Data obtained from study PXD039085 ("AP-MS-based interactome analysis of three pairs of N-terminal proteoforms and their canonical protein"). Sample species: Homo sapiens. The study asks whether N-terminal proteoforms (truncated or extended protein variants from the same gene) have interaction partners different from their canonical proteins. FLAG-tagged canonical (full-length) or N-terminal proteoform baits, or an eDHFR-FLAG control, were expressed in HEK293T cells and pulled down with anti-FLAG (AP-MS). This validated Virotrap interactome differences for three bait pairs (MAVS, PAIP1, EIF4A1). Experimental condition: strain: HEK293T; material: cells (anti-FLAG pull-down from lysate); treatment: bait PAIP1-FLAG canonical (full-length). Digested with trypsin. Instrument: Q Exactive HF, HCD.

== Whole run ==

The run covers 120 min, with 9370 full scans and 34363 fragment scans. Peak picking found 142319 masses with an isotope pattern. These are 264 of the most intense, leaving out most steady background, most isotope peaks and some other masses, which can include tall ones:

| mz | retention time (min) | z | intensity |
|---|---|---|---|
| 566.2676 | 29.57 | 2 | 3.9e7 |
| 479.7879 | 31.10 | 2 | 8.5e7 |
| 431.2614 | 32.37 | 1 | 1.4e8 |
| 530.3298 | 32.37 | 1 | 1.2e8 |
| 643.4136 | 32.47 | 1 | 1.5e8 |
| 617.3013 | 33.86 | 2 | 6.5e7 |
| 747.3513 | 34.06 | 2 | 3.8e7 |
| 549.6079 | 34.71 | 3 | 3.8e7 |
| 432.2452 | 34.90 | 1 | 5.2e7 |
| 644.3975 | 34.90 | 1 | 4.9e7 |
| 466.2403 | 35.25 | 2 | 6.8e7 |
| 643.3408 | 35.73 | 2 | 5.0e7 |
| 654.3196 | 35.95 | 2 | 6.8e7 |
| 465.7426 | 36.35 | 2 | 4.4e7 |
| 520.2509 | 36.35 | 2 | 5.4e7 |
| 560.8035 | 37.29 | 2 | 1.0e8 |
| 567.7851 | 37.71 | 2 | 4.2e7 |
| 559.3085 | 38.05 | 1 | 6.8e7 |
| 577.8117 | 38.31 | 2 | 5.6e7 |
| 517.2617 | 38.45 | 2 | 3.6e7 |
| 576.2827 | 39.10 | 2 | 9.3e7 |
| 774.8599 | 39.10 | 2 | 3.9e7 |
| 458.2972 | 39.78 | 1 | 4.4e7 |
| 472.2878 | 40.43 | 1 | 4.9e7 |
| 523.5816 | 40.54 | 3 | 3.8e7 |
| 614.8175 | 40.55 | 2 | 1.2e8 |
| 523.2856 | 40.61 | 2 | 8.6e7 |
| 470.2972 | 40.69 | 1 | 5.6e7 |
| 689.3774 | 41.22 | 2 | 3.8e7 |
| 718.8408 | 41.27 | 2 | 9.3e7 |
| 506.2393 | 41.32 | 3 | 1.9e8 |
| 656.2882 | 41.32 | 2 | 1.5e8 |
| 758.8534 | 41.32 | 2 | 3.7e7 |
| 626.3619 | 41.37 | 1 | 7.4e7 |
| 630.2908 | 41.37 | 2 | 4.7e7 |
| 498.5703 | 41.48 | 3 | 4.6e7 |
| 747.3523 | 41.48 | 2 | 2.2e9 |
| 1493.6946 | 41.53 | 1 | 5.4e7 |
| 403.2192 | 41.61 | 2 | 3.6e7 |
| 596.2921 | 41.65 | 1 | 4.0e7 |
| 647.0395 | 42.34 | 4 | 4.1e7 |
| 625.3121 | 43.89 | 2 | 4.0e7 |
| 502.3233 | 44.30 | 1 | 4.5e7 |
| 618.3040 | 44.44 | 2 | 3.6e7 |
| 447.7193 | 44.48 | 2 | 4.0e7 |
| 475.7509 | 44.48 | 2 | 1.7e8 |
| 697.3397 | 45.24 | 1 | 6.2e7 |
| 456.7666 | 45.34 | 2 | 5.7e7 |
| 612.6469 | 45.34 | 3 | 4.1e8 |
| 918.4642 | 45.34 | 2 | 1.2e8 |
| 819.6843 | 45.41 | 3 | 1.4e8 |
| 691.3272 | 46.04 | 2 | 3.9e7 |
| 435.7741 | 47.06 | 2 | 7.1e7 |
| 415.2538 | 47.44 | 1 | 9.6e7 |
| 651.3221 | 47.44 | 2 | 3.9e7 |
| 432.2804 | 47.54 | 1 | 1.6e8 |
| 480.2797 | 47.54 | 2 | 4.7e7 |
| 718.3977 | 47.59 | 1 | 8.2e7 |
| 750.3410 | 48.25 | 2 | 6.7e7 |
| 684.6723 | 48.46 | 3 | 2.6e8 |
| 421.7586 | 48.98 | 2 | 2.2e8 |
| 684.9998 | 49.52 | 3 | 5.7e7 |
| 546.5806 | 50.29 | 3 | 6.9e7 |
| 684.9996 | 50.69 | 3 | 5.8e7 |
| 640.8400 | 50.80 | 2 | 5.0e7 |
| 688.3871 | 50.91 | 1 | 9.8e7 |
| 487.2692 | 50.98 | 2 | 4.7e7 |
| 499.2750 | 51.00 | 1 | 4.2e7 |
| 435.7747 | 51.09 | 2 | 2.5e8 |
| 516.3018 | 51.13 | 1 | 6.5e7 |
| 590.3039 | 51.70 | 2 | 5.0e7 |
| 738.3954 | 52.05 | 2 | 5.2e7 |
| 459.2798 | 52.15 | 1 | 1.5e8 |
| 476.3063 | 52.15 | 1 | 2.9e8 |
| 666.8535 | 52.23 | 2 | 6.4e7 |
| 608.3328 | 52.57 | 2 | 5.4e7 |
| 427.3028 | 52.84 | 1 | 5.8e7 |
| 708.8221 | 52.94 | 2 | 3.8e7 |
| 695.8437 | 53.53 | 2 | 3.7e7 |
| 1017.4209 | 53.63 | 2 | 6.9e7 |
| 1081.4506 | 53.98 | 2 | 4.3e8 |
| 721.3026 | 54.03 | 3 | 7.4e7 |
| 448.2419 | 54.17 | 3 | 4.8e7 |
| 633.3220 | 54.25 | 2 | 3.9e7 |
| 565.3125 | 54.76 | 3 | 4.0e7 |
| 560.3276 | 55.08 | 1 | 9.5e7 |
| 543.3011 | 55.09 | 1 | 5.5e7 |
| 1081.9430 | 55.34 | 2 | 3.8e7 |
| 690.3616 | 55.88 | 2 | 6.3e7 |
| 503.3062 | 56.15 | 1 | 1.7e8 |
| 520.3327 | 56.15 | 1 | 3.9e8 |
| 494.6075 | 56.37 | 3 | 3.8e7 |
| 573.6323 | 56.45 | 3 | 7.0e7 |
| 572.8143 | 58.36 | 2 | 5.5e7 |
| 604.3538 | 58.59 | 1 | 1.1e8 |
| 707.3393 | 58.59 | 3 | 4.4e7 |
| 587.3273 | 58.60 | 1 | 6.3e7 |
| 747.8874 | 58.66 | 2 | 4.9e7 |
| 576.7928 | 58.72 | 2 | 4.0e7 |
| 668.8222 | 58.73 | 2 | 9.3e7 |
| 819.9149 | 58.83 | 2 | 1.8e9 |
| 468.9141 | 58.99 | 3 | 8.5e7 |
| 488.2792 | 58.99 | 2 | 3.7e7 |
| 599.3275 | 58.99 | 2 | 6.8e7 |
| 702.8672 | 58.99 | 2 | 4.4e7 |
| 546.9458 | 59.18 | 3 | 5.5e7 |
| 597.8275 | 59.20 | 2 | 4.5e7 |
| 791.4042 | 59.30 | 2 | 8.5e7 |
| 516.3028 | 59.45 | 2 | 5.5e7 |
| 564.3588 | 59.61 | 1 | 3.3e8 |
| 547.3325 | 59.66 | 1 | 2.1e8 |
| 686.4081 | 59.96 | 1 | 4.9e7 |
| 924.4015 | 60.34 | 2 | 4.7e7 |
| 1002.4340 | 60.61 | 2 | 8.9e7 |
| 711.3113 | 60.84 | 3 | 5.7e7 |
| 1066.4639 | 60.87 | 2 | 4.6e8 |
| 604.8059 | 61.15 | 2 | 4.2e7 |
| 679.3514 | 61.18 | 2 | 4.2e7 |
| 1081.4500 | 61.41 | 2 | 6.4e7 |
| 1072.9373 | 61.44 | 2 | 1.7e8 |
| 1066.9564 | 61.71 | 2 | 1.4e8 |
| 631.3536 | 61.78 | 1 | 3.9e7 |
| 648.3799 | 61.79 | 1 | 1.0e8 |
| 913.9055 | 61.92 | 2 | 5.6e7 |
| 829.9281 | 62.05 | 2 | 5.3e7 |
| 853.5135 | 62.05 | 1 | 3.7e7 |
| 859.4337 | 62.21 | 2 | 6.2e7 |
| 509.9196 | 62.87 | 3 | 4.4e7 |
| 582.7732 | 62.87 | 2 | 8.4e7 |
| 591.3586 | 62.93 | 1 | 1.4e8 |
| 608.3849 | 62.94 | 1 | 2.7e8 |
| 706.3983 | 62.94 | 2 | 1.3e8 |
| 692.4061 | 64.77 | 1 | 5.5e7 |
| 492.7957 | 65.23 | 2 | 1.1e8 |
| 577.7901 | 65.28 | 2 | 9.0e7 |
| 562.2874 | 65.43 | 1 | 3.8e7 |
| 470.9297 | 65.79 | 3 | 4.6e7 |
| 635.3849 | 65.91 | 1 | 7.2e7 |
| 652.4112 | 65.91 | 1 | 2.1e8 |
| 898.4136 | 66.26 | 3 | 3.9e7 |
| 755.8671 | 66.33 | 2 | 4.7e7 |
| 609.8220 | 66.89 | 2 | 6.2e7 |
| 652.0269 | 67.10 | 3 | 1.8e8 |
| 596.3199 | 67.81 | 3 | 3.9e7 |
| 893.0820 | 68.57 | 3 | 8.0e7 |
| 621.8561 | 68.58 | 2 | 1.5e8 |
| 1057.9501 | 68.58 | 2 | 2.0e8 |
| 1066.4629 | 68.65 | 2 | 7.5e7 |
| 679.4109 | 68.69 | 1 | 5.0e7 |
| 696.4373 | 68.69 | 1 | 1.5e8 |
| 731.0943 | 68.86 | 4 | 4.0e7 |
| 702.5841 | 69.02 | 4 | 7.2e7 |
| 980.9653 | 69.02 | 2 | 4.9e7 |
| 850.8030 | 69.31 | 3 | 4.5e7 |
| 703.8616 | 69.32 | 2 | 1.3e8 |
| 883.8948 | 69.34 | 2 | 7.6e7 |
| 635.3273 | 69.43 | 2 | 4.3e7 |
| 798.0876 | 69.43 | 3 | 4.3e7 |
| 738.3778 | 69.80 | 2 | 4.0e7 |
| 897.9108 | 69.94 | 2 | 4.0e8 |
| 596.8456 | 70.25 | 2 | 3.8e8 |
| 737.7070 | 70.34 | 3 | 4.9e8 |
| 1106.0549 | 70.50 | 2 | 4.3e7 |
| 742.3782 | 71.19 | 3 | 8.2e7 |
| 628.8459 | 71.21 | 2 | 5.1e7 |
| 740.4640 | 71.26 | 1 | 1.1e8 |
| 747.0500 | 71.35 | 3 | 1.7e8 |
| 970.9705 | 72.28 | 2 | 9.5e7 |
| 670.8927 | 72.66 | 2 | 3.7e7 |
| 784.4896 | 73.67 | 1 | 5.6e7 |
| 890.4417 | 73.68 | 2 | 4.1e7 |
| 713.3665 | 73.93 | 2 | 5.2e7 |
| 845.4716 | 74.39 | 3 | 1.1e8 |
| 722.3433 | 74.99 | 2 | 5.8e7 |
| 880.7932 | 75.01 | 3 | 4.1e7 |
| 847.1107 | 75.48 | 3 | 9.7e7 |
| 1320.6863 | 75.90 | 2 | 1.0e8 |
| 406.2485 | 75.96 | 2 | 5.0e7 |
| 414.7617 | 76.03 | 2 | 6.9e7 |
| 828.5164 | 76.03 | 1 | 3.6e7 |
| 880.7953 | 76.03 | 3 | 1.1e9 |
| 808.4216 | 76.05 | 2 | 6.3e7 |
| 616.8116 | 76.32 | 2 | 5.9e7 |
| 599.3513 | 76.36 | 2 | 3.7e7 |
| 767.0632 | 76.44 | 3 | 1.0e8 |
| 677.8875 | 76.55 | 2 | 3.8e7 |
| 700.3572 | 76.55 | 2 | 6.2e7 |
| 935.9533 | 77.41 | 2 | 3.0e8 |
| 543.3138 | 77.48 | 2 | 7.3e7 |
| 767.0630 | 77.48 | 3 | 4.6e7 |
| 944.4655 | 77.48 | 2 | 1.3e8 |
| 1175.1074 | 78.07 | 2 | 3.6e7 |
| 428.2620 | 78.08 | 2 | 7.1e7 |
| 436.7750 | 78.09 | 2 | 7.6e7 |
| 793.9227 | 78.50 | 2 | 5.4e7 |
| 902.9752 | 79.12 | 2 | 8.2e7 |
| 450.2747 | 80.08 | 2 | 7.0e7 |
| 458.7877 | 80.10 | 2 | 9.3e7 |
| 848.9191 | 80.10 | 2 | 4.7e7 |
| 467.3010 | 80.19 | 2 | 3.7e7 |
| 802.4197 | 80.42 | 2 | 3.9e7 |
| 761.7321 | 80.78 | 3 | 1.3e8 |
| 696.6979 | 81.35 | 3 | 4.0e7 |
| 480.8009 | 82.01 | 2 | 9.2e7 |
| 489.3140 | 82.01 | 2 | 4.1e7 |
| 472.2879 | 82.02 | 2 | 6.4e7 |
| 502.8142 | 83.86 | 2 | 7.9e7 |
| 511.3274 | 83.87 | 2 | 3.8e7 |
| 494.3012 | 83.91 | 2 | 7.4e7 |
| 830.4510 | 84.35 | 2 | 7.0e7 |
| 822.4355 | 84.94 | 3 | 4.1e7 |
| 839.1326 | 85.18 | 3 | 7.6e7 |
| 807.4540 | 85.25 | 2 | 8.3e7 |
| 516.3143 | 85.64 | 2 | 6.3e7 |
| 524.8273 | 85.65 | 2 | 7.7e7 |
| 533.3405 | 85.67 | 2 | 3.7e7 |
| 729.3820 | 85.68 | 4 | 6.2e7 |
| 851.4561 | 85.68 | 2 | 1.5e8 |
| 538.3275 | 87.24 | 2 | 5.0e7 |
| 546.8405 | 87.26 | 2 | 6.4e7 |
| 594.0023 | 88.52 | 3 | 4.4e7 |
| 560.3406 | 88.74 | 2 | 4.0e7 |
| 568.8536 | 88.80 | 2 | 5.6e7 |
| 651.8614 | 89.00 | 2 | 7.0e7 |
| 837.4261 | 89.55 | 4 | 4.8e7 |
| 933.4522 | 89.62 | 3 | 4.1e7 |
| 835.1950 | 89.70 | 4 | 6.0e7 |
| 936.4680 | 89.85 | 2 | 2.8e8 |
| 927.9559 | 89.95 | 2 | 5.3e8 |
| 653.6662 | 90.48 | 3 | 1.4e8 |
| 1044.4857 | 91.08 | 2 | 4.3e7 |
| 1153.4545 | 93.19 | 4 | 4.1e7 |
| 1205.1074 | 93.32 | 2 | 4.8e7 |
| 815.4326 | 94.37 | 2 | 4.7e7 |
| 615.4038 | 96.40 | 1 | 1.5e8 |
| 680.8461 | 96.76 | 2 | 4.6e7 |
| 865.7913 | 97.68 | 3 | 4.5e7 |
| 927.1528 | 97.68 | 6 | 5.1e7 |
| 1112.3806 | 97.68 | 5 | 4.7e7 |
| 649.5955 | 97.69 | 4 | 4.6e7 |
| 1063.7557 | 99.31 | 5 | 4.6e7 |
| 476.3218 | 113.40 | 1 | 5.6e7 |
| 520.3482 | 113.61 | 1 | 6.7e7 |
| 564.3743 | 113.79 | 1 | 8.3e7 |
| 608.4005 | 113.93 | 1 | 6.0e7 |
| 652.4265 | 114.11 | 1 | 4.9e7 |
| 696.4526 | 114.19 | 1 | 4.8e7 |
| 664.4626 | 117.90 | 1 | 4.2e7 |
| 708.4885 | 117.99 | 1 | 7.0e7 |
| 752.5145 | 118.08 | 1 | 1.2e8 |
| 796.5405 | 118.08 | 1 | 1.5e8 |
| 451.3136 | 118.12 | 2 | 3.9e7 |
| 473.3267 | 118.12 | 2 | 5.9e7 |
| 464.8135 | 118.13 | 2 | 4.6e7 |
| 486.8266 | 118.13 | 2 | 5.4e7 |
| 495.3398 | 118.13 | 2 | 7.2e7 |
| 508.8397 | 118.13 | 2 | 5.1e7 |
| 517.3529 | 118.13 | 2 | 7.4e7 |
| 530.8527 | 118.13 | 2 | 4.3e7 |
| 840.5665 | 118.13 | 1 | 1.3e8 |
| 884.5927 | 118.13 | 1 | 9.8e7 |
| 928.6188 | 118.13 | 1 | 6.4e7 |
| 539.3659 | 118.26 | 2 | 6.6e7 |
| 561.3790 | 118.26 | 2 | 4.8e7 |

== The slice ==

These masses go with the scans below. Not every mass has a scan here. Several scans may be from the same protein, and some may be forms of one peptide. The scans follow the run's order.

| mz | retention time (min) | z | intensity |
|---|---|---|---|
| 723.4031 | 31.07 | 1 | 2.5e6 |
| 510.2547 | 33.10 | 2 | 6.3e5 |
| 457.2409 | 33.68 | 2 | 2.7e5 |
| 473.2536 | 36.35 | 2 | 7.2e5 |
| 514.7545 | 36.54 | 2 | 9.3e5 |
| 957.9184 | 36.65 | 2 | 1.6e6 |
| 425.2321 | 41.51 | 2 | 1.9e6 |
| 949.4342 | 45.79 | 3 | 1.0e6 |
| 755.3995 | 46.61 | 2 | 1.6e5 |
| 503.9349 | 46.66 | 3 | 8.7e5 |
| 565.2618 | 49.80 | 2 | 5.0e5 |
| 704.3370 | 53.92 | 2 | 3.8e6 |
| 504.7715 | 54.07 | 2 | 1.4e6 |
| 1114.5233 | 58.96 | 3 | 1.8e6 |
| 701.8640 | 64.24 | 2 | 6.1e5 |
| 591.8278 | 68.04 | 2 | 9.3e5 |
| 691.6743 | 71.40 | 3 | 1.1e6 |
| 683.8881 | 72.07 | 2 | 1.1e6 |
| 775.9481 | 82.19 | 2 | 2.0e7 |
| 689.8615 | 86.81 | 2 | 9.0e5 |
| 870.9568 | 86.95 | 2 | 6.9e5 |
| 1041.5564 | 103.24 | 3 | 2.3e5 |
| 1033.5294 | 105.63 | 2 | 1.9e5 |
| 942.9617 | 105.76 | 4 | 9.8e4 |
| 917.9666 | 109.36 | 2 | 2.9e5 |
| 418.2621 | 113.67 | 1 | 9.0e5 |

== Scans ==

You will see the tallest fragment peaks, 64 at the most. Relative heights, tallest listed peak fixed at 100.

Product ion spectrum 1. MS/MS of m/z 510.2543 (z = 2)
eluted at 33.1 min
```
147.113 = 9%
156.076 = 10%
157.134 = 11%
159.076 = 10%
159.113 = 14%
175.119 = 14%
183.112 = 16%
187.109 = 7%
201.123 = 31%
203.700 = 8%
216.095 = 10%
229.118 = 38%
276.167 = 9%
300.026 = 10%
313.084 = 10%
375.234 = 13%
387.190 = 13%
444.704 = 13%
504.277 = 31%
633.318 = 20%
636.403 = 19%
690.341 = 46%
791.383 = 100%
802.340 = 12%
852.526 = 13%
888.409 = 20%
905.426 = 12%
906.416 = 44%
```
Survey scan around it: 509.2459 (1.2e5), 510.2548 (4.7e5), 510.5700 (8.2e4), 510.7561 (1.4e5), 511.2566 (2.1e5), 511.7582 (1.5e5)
Marked peaks: y1 +R = 175.119; y2 +T = 276.167; y3 +V = 375.234; y4 +E = 504.277; y5 +E = 633.318; y6 +G = 690.341; y7 +T = 791.383; y8 +D = 906.416; b2 +LD = 229.118; b4 +TG = 387.190; y8-H2O = 888.409; y8-H2O^2 = 444.704; a2 = 201.123; TG internal = 159.076
Top hit: LDTGEEVTR, 99%

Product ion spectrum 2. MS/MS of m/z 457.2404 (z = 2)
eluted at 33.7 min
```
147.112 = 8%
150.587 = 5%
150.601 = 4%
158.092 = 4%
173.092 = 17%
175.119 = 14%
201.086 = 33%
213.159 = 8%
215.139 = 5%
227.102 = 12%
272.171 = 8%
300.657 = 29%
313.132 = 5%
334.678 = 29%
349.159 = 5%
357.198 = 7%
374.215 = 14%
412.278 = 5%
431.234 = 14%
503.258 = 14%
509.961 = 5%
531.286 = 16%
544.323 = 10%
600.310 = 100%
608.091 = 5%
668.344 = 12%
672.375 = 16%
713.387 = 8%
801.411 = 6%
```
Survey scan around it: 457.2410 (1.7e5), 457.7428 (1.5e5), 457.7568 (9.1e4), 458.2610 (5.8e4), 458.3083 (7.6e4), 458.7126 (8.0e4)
Marked peaks: y1 +R = 175.119; y4 +GAA = 374.215; y5 +E = 503.258; y6 +P = 600.310; y6^2 = 300.657; y7 +I = 713.387; y7^2 = 357.198; b2 +AE = 201.086; y1-NH3 = 158.092; a2 = 173.092; PE internal = 227.102
Top hit: AEIPEGAAR, 99%

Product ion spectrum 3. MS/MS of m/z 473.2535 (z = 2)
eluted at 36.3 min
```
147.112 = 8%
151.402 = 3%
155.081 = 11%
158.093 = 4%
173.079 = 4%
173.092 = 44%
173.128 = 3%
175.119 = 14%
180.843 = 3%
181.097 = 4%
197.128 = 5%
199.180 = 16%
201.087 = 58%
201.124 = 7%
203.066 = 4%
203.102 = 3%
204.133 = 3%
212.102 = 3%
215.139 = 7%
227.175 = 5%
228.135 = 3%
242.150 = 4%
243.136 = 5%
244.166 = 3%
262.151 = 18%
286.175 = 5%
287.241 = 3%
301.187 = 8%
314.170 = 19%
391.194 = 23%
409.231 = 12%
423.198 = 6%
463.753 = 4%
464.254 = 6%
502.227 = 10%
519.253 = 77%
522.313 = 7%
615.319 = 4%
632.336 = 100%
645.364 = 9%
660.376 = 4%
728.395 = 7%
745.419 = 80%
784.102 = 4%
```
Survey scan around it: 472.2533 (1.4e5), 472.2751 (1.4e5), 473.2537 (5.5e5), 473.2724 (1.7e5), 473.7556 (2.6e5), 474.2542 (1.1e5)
Marked peaks: y1 +R = 175.119; y2 +S = 262.151; y4 +EQ = 519.253; y5 +L = 632.336; y6 +L = 745.419; b2 +AE = 201.087; b3 +L = 314.170; y1-NH3 = 158.093; y4-NH3 = 502.227; y6-NH3 = 728.395; a2 = 173.092; a3 = 286.175; LL-CO internal = 199.180; EL-CO internal = 215.139; LL internal = 227.175; EL internal = 243.136
Top hit: AELLEQSR, 85%; AELLQESR, 10%

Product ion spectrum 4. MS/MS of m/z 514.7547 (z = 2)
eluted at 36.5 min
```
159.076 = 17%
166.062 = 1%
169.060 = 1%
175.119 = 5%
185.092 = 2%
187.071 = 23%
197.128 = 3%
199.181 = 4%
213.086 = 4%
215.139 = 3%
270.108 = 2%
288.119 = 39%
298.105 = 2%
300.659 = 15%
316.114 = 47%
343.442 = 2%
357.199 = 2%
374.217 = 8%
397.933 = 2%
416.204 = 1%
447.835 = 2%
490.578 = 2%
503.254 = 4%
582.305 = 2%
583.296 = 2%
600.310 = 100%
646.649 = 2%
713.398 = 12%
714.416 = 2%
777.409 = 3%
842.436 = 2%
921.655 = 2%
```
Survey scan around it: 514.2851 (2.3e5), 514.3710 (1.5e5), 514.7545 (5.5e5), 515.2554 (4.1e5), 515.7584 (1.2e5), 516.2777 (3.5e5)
Against scan 2, this peptide measures about 115.03 Da heavier. Shared peaks include scan 2's y1, y4, y5, y6, y6^2, y7 and y7^2. Moved by the same mass: that scan's b2 to 316.114 (b3 here).
Marked peaks: y1 +R = 175.119; y4 +GAA = 374.217; y5 +E = 503.254; y6 +P = 600.310; y6^2 = 300.659; y7 +I = 713.398; y7^2 = 357.199; y8 +E = 842.436; b2 +DA = 187.071; b3 +E = 316.114; y6-H2O = 582.305; b2-H2O = 169.060; b3-H2O = 298.105; a2 = 159.076; a3 = 288.119
Top hit: DAEIPEGAAR, 99%

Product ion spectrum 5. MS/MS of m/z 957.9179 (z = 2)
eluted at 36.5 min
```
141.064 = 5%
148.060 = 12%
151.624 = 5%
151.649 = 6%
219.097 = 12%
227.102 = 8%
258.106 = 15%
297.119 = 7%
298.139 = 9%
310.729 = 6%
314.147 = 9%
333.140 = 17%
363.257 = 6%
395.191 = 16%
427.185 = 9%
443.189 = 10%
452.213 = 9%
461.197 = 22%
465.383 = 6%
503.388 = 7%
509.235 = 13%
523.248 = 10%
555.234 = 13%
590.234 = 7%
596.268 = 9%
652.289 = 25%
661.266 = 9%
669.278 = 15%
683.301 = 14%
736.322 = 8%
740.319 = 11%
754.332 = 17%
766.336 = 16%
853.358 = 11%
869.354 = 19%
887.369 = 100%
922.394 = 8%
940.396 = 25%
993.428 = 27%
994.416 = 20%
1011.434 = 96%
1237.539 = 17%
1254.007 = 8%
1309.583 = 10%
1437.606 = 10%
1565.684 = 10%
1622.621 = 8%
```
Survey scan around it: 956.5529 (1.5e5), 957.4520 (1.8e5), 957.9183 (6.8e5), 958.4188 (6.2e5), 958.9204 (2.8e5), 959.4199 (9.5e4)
Marked peaks: no ion series assigned
Top hit: no reliable match

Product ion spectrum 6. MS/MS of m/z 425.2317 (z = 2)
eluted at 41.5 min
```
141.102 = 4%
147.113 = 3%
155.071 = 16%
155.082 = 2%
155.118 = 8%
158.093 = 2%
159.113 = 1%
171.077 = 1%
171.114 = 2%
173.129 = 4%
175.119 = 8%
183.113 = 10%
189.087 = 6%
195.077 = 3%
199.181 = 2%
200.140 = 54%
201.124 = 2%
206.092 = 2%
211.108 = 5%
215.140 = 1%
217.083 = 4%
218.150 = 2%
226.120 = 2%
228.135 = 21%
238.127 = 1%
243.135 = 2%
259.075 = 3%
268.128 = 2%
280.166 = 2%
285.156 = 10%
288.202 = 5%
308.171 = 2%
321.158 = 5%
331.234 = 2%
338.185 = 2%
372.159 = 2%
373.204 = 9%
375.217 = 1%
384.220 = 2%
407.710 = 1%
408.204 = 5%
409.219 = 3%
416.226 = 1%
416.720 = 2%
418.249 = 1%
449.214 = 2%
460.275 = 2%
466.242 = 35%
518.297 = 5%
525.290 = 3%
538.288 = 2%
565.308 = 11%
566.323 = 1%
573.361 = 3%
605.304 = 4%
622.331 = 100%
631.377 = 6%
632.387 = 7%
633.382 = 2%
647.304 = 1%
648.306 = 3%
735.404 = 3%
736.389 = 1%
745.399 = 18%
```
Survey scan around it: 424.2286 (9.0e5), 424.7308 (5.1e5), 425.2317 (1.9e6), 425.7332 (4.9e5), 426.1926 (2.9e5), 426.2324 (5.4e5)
Marked peaks: y1 +R = 175.119; y2 +Y = 338.185; y3 +A = 409.219; y4 +G = 466.242; y5 +V = 565.308; y6 +G = 622.331; b2 +NL = 228.135; b3 +G = 285.156; b4 +V = 384.220; y1-NH3 = 158.093; y2-NH3 = 321.158; y4-NH3 = 449.214; y6-NH3 = 605.304; b2-NH3 = 211.108; b3-NH3 = 268.128; a2 = 200.140; parent-H2O^2 = 416.226; parent-NH3^2 = 416.720; LG internal = 171.114
Top hit: NLGVGAYR, 99%

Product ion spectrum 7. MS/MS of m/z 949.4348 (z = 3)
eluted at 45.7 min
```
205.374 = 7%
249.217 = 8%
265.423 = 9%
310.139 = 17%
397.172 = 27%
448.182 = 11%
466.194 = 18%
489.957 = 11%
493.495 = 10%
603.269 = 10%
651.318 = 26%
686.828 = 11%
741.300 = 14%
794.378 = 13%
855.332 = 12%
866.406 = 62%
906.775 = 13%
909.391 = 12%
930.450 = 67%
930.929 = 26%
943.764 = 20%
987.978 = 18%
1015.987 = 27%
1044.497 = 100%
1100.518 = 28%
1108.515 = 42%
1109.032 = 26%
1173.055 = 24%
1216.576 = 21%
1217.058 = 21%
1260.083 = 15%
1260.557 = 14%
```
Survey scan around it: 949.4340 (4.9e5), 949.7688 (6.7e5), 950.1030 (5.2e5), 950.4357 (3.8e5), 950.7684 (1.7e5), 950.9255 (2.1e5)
Marked peaks: y8 = 930.450; y12^2 = 651.318; y13^2 +A = 686.828; y16^2 +GSA = 794.378; y18^2 +GS = 866.406; y19^2 +E = 930.929; y21^2 +GL = 1015.987; y22^2 +G = 1044.497; y23^2 +Q = 1108.515; y24^2 +E = 1173.055; y25^2 +S = 1216.576; y26^2 +S = 1260.083; b3-H2O = 310.139; b4-H2O = 397.172; b7-H2O = 741.300; b9-H2O = 855.332; parent-NH3^3 = 943.764
Top hit: EPTSSEQGGLEGSGSAAGEGKPALSEEER, 90%

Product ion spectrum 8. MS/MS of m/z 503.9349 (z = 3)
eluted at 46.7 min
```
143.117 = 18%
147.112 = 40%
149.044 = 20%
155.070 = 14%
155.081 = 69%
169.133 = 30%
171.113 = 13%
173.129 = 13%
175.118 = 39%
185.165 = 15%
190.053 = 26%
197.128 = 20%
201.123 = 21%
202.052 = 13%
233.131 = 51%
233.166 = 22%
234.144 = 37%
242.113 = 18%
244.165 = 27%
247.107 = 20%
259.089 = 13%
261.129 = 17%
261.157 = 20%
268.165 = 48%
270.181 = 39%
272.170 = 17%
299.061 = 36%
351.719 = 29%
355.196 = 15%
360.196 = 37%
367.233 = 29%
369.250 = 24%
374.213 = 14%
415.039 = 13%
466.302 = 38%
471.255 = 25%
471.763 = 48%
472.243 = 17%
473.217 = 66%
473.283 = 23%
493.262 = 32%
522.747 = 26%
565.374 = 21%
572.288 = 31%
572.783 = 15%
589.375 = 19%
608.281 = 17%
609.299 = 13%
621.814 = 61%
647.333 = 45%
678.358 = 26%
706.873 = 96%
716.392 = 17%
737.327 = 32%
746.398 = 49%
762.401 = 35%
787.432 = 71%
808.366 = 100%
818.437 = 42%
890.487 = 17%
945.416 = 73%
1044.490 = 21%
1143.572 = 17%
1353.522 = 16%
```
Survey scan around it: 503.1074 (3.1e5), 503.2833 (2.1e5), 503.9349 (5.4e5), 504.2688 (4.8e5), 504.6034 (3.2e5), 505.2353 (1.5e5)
Marked peaks: y1 +K = 147.112; y2 +S = 234.144; y5 +GTT = 493.262; y6 +D = 608.281; y7 +E = 737.327; y8 +A = 808.366; y9 +H = 945.416; y9^2 = 473.217; y10 +V = 1044.490; y10^2 = 522.747; y11 +V = 1143.572; y11^2 = 572.288; y12^2 +V = 621.814; y13^2 +L = 678.358; y14^2 +G = 706.873; b2 +PG = 155.081; b3 +L = 268.165; b4 +V = 367.233; b5 +V = 466.302; b6 +V = 565.374; b7^2 +H = 351.719; GL-CO internal = 143.117; GL internal = 171.113; GLV internal = 270.181; GLVV internal = 369.250
Top hit: PGLVVVHAEDGTTSK, 99%

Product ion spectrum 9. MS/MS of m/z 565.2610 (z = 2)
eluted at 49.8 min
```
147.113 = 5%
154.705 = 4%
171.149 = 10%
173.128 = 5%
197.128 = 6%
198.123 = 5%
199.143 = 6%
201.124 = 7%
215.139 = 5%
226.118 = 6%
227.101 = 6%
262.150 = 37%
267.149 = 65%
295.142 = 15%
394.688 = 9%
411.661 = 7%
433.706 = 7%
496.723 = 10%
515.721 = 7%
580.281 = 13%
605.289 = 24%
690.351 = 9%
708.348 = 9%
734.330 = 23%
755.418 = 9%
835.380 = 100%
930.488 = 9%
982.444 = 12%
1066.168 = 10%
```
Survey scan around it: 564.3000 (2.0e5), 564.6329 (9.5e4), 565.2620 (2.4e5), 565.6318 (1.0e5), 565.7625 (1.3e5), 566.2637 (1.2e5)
Marked peaks: y2 +SR = 262.150; y5 +EVD = 605.289; y6 +E = 734.330; y7 +T = 835.380; y8 +F = 982.444; b2 +FF = 295.142; a2 = 267.149
Top hit: FFTEEVDSR, 99%

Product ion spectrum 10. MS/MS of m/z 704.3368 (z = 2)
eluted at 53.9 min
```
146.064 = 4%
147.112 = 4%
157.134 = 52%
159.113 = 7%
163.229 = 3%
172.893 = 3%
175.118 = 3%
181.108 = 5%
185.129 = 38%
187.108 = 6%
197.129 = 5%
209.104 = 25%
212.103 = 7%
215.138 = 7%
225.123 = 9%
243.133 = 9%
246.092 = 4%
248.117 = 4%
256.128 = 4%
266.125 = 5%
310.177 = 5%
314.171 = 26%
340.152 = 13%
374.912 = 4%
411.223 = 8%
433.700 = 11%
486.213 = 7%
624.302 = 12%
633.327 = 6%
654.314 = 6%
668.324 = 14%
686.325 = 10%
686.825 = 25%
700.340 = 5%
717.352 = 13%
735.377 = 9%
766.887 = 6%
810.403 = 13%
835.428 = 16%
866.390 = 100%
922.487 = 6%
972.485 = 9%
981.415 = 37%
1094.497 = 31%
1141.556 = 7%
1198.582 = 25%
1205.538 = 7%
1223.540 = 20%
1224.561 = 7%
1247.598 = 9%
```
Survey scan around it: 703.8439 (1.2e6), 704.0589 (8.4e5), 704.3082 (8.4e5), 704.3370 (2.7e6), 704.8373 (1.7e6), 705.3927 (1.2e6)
Marked peaks: y1 +K = 147.112; y2 +Y = 310.177; y3 +T = 411.223; y5 +NE = 654.314; y7 +PD = 866.390; y7^2 = 433.700; y8 +D = 981.415; y9 +L = 1094.497; y10 +E = 1223.540; b2 +AL = 185.129; b3 +E = 314.171; y10-H2O = 1205.538; a2 = 157.134; LE-CO internal = 215.138; LE-H2O internal = 225.123; LE internal = 243.133
Top hit: ALELDPDNETYK, 99%

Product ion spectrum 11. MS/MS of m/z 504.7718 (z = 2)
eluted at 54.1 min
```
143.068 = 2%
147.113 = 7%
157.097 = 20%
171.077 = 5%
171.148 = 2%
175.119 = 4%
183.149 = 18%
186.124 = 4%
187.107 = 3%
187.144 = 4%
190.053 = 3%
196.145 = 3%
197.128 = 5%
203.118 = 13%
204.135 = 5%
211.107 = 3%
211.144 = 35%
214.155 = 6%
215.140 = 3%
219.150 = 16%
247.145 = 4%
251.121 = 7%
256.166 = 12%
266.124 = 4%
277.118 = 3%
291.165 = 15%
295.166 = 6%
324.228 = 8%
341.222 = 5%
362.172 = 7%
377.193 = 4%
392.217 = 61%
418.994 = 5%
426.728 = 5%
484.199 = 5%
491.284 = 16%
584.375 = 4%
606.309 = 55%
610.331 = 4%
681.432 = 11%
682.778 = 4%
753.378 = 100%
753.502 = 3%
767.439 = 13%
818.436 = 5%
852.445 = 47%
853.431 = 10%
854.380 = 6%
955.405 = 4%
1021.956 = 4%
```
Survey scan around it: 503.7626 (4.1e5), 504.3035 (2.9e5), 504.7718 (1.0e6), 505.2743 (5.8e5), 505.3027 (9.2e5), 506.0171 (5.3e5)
Marked peaks: y1 +K = 147.113; y2 +G = 204.135; y3 +S = 291.165; y4 +T = 392.217; y5 +V = 491.284; y6 +D = 606.309; y7 +F = 753.378; y7^2 = 377.193; y8 +V = 852.445; y8^2 = 426.728; b2 +GV = 157.097; b3 +V = 256.166; y2-H2O = 186.124; y2-NH3 = 187.107; VF-CO internal = 219.150; VF internal = 247.145; VFD internal = 362.172
Top hit: GVVFDVTSGK, 99%

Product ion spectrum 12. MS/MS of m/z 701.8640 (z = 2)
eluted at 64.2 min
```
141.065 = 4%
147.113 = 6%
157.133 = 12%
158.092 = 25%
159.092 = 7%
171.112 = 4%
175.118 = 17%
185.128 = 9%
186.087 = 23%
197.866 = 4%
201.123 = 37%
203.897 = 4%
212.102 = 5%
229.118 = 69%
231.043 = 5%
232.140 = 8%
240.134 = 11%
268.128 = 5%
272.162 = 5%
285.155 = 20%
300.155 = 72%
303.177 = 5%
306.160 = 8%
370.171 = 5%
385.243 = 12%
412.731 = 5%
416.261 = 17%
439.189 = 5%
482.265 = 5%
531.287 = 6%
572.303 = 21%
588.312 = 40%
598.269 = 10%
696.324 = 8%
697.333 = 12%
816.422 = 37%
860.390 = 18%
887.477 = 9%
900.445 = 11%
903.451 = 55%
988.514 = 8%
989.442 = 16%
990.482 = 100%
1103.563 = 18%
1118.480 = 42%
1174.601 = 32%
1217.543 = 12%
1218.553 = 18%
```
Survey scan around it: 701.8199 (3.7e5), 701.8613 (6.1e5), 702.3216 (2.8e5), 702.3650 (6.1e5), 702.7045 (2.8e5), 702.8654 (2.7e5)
Marked peaks: y1 +R = 175.118; y2 +G = 232.140; y3 +A = 303.177; y4 +L = 416.261; y5 +D = 531.287; y6 +G = 588.312; y8 +LD = 816.422; y9 +S = 903.451; y10 +S = 990.482; y11 +L = 1103.563; y12 +A = 1174.601; b2 +VE = 229.118; b3 +A = 300.155; y1-NH3 = 158.092; b5-H2O = 482.265; a2 = 201.123; a3 = 272.162; AL-CO internal = 157.133; AL internal = 185.128
Top hit: VEALSSLDGDLAGR, 99%

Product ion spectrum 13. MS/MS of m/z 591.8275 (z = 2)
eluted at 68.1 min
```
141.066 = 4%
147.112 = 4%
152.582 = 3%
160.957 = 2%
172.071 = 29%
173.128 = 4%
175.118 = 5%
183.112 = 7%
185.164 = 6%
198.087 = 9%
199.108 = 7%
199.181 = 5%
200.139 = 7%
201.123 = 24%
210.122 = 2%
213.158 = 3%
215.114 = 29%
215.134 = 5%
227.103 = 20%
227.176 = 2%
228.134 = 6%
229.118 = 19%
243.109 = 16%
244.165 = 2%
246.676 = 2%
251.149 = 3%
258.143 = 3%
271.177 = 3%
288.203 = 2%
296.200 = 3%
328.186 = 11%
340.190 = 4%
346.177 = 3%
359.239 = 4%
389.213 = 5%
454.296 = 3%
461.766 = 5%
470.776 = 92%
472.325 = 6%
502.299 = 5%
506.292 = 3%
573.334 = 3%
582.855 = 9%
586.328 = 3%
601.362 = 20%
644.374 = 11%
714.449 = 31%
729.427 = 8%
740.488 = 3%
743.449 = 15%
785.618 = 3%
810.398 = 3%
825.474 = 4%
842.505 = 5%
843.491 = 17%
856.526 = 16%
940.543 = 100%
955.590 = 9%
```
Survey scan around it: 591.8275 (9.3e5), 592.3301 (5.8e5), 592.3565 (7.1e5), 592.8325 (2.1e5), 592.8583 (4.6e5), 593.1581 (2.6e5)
Marked peaks: y1 +R = 175.118; y2 +L = 288.203; y3 +A = 359.239; y4 +L = 472.325; y5 +E = 601.362; y6 +I = 714.449; y7 +E = 843.491; y8 +P = 940.543; y8^2 = 470.776; y9^2 +A = 506.292; b3 +GGG = 172.071; b4 +A = 243.109; y2-NH3 = 271.177; y7-H2O = 825.474; y8-H2O^2 = 461.766; a4 = 215.114; PE-CO internal = 199.108; PE internal = 227.103
Top hit: GGGAPEIELALR, 99%

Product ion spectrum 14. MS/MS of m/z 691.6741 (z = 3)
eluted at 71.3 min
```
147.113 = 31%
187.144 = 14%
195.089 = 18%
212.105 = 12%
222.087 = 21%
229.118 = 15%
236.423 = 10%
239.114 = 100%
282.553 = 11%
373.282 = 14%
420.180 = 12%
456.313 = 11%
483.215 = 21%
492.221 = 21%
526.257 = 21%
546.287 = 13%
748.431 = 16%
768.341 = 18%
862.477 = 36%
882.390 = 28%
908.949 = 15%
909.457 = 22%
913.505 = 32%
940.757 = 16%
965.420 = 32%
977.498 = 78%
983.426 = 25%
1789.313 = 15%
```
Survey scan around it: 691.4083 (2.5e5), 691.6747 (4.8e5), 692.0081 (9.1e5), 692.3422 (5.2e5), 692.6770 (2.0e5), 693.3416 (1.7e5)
Marked peaks: y1 +K = 147.113; y3 +LI = 373.282; y3^2 = 187.144; y6 +DIM(+15.99) = 748.431; y7 +N = 862.477; y8 +D = 977.498; b2 +TH = 239.114; b7 = 768.341; b8 +N = 882.390; b9 +T = 983.426; b9^2 = 492.221; y8-CH4SO = 913.505; y16-H2O^2 = 908.949; b9-H2O = 965.420; b9-H2O^2 = 483.215; PN internal = 212.105; LD internal = 229.118; y16-H2O^2 iso1 = 909.457
Top hit: THPNFNGNTLDNDIM(+15.99)LIK, 99%

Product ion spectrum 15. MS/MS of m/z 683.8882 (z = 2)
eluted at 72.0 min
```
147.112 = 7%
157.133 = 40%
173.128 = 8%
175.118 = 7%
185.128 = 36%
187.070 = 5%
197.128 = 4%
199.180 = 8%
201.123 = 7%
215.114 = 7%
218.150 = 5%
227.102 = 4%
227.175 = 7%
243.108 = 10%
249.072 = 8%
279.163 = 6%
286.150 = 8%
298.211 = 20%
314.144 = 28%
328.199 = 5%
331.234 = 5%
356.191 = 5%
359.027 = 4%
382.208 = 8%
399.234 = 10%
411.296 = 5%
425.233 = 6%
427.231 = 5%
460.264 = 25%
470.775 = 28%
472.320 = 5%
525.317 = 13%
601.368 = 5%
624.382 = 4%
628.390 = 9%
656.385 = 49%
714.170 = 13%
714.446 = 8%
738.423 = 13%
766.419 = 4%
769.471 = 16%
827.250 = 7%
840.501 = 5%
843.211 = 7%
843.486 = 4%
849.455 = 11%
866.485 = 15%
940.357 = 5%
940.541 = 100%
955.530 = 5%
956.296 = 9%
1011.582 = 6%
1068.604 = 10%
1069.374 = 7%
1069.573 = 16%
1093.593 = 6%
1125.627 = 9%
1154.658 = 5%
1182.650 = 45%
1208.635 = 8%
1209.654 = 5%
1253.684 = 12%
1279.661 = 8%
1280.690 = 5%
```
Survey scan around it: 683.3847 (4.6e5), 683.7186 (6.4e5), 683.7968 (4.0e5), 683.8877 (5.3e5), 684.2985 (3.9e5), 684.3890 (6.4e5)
Compared with scan 13, the neutral mass is about 184.12 Da heavier. Shared peaks include that scan's y1, y4, y5, y6, y7, y8 and y8^2. Moved by the same mass: scan 13's b3 to 356.191 (b5 here), b4 to 427.231 (b6 here).
Marked peaks: y1 +R = 175.118; y4 +LAL = 472.320; y5 +E = 601.368; y6 +I = 714.446; y7 +E = 843.486; y8 +P = 940.541; y8^2 = 470.775; y9 +A = 1011.582; y10 +G = 1068.604; y11 +G = 1125.627; y12 +G = 1182.650; y13 +A = 1253.684; b2 +IA = 185.128; b5 +GGG = 356.191; b6 +A = 427.231; b9 +PEI = 766.419; a2 = 157.133; a5 = 328.199; a6 = 399.234; PE internal = 227.102; AGGG internal = 243.108; LAL internal = 298.211
Top hit: IAGGGAPEIELALR, 99%

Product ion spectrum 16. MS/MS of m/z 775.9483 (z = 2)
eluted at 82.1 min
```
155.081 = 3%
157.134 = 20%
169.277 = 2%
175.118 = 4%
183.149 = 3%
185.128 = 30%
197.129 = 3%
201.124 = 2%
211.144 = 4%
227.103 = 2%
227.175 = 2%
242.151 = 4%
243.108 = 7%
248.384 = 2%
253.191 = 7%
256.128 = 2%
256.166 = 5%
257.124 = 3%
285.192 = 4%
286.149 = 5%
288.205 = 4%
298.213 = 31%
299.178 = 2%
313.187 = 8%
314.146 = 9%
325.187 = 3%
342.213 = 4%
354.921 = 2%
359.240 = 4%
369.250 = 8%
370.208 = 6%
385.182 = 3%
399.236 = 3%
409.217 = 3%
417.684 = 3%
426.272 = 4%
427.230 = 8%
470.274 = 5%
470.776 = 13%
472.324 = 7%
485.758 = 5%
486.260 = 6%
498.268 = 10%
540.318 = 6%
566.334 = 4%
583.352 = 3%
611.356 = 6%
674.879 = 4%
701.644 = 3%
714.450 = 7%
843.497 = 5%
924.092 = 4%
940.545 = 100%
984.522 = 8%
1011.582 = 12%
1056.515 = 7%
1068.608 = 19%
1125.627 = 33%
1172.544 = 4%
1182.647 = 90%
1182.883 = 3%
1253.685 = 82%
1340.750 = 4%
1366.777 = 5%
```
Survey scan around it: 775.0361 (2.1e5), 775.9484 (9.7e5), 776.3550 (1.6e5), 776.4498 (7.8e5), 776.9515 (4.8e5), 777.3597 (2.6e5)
Compared with scan 15, the neutral mass is about 184.12 Da heavier. Recurring here: scan 15's y7, y8, y8^2, y9, y10, y11, y12 and y13. Shifted by that mass: that scan's b2 to 369.250 (b4 here), b5 to 540.318 (b7 here), b6 to 611.356 (b8 here).
Marked peaks: y1 +R = 175.118; y2 +L = 288.205; y3 +A = 359.240; y4 +L = 472.324; y6 +IE = 714.450; y7 +E = 843.497; y8 +P = 940.545; y8^2 = 470.776; y9 +A = 1011.582; y10 +G = 1068.608; y11 +G = 1125.627; y12 +G = 1182.647; y13 +A = 1253.685; y14 +I = 1366.777; b2 +AL = 185.128; b3 +I = 298.213; b4 +A = 369.250; b5 +G = 426.272; b7 +GG = 540.318; b8 +A = 611.356; y3-NH3 = 342.213; y5-H2O = 583.352; y14-H2O^2 = 674.879; a2 = 157.134; PE internal = 227.103; LI internal = 227.175; IAG internal = 242.151; AGGG internal = 243.108
Top hit: ALIAGGGAPEIELALR, 99%

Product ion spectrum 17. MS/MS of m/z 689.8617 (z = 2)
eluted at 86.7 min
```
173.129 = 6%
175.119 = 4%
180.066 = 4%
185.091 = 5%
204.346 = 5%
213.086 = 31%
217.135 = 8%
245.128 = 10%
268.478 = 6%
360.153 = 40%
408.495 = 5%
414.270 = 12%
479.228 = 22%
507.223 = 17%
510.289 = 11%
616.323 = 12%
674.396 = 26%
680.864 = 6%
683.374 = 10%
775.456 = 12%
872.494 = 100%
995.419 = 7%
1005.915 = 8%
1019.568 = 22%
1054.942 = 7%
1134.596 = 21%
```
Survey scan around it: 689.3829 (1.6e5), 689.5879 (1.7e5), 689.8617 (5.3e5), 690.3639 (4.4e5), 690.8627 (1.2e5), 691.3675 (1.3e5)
Marked peaks: y1 +R = 175.119; y6 = 674.396; y7 +T = 775.456; y8 +P = 872.494; y9 +F = 1019.568; y9^2 = 510.289; y10 +D = 1134.596; y11^2 +P = 616.323; b2 +FP = 245.128; b3 +D = 360.153; b4 +F = 507.223; a2 = 217.135; a4 = 479.228; parent-H2O^2 = 680.864; PD-CO internal = 185.091; PD internal = 213.086
Top hit: FPDFPTPGVVFR, 99%

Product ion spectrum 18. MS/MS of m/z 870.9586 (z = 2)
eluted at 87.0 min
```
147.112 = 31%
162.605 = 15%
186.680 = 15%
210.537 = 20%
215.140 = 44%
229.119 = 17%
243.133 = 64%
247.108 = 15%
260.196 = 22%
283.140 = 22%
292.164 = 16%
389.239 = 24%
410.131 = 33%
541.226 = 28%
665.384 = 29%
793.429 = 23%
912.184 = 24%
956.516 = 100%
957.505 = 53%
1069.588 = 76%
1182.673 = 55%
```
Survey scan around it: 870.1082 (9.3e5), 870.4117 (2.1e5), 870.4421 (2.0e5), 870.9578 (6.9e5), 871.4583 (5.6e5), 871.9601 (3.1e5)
Marked peaks: y1 +K = 147.112; y2 +I = 260.196; y3 +E = 389.239; y5 +YL = 665.384; y8 +LYQ = 1069.588; y9 +L = 1182.673; b2 +IE = 243.133; b5-H2O = 541.226; a2 = 215.140
Top hit: IEDNSLLYQYLEIK, 99%

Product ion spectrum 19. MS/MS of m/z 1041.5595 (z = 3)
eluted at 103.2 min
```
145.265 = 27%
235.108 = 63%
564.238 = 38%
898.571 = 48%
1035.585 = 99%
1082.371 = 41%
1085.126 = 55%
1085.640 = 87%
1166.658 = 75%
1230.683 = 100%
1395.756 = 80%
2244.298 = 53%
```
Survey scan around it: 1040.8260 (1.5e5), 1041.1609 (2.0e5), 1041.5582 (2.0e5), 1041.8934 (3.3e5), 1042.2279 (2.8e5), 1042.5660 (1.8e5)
Marked peaks: y8 = 898.571; y19^2 = 1035.585; y20^2 +V = 1085.126; y21^2 +Y = 1166.658; y22^2 +Q = 1230.683; b2 +YA = 235.108
Top hit: YAVDDVQYVDEIASVLTSQKPSVLLTLR, 90%

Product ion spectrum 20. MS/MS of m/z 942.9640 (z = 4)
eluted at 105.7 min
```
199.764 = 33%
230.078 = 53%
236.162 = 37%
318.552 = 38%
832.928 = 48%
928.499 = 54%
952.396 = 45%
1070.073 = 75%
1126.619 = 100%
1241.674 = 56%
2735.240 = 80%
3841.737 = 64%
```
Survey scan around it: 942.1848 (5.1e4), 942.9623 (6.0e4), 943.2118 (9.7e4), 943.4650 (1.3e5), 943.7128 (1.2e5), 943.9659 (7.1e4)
Marked peaks: y19^2 = 1070.073; y20^2 +L = 1126.619; y22^2 +TE = 1241.674; b2 +DN = 230.078
Top hit: DNENDNQTGLWTELGNIENNFLKPLHIGLNMSK, 60%; something else, 40%

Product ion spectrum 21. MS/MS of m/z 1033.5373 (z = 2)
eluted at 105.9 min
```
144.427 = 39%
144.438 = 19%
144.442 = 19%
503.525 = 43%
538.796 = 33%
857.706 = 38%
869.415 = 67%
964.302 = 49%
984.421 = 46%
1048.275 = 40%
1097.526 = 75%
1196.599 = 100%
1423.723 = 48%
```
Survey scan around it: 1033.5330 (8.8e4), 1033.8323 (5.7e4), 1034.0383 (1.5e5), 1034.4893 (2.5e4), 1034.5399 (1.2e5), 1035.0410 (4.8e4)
Marked peaks: y7 = 869.415; y9 +LD = 1097.526; y10 +V = 1196.599; y12 +NL = 1423.723
Top hit: GFDPLLNLVLDGTIEYMR, 60%; something else, 40%

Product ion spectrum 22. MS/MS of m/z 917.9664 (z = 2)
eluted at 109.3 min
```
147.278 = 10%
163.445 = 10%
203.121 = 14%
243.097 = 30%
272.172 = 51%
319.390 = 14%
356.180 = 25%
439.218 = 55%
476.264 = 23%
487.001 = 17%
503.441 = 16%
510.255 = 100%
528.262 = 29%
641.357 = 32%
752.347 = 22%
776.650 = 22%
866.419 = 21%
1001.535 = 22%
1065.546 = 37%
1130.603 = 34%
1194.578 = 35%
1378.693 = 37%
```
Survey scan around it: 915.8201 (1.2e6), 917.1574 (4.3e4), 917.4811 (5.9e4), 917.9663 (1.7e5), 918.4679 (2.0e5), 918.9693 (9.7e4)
Marked peaks: y2 +PR = 272.172; y4 +GF = 476.264; y6 +EM(+15.99) = 752.347; y9 +SLI = 1065.546; y10 +E = 1194.578; y12 +AL = 1378.693; b2 +(+42.01)-AE = 243.097; b3 +L = 356.180; b5 +TA = 528.262; b6 +L = 641.357; y9-CH4SO = 1001.535; b4-H2O = 439.218; b5-H2O = 510.255
Top hit: (+42.01)-AELTALESLIEM(+15.99)GFPR, 99%

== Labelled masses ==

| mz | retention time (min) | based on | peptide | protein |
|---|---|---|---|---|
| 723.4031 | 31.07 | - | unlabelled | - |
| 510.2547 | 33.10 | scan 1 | LDTGEEVTR | TTLL12 |
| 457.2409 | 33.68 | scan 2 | AEIPEGAAR | IRS4 |
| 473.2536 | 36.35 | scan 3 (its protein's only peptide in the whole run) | AELLEQSR | N4BP1 (rests on one peptide) |
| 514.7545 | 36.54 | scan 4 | DAEIPEGAAR | IRS4 |
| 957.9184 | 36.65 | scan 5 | unlabelled | - |
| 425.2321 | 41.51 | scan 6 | NLGVGAYR | GOT2 (or a close relative) |
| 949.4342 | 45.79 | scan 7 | EPTSSEQGGLEGSGSAAGEGKPALSEEER | UBXN1 |
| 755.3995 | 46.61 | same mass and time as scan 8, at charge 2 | PGLVVVHAEDGTTSK | ATP5F1D |
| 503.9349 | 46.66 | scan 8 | PGLVVVHAEDGTTSK | ATP5F1D |
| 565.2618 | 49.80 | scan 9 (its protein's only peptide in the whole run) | FFTEEVDSR | ACAD9 (rests on one peptide) |
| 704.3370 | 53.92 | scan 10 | ALELDPDNETYK | SGTA |
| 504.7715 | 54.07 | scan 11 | GVVFDVTSGK | NENF |
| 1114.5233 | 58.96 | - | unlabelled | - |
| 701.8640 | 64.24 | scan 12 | VEALSSLDGDLAGR | CKB |
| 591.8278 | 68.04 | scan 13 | GGGAPEIELALR | CCT4 |
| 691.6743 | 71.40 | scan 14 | THPNFNGNTLDNDIM(+15.99)LIK | Trypsin (P00761) of Sus scrofa, a contaminant |
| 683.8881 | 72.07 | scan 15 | IAGGGAPEIELALR | CCT4 |
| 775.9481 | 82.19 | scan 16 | ALIAGGGAPEIELALR | CCT4 |
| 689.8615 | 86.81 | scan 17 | FPDFPTPGVVFR | APRT |
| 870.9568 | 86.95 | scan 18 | IEDNSLLYQYLEIK | GLMN |
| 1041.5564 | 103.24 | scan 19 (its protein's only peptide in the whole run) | YAVDDVQYVDEIASVLTSQKPSVLLTLR | PEPD (rests on one peptide) |
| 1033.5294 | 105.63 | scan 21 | GFDPLLNLVLDGTIEYMR (uncertain) | LSM7, if the peptide is right |
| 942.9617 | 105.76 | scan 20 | DNENDNQTGLWTELGNIENNFLKPLHIGLNMSK (uncertain) | GLMN, if the peptide is right |
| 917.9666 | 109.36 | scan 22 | (+42.01)-AELTALESLIEM(+15.99)GFPR | UBXN1 |
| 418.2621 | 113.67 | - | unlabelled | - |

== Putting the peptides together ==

- Scans 2 and 4: 2 peptides of Insulin receptor substrate 4 (IRS4, O14654). These scans cover residues 675-684 of its 1257 residues.
- Scans 7 and 22: 2 peptides of UBX domain-containing protein 1 (UBXN1, Q04323). These scans cover residues 2-17 and 63-91 of its 297 residues.
- Scans 13, 15 and 16: 3 peptides of T-complex protein 1 subunit delta (CCT4, P50991). These scans cover residues 420-435 of its 539 residues.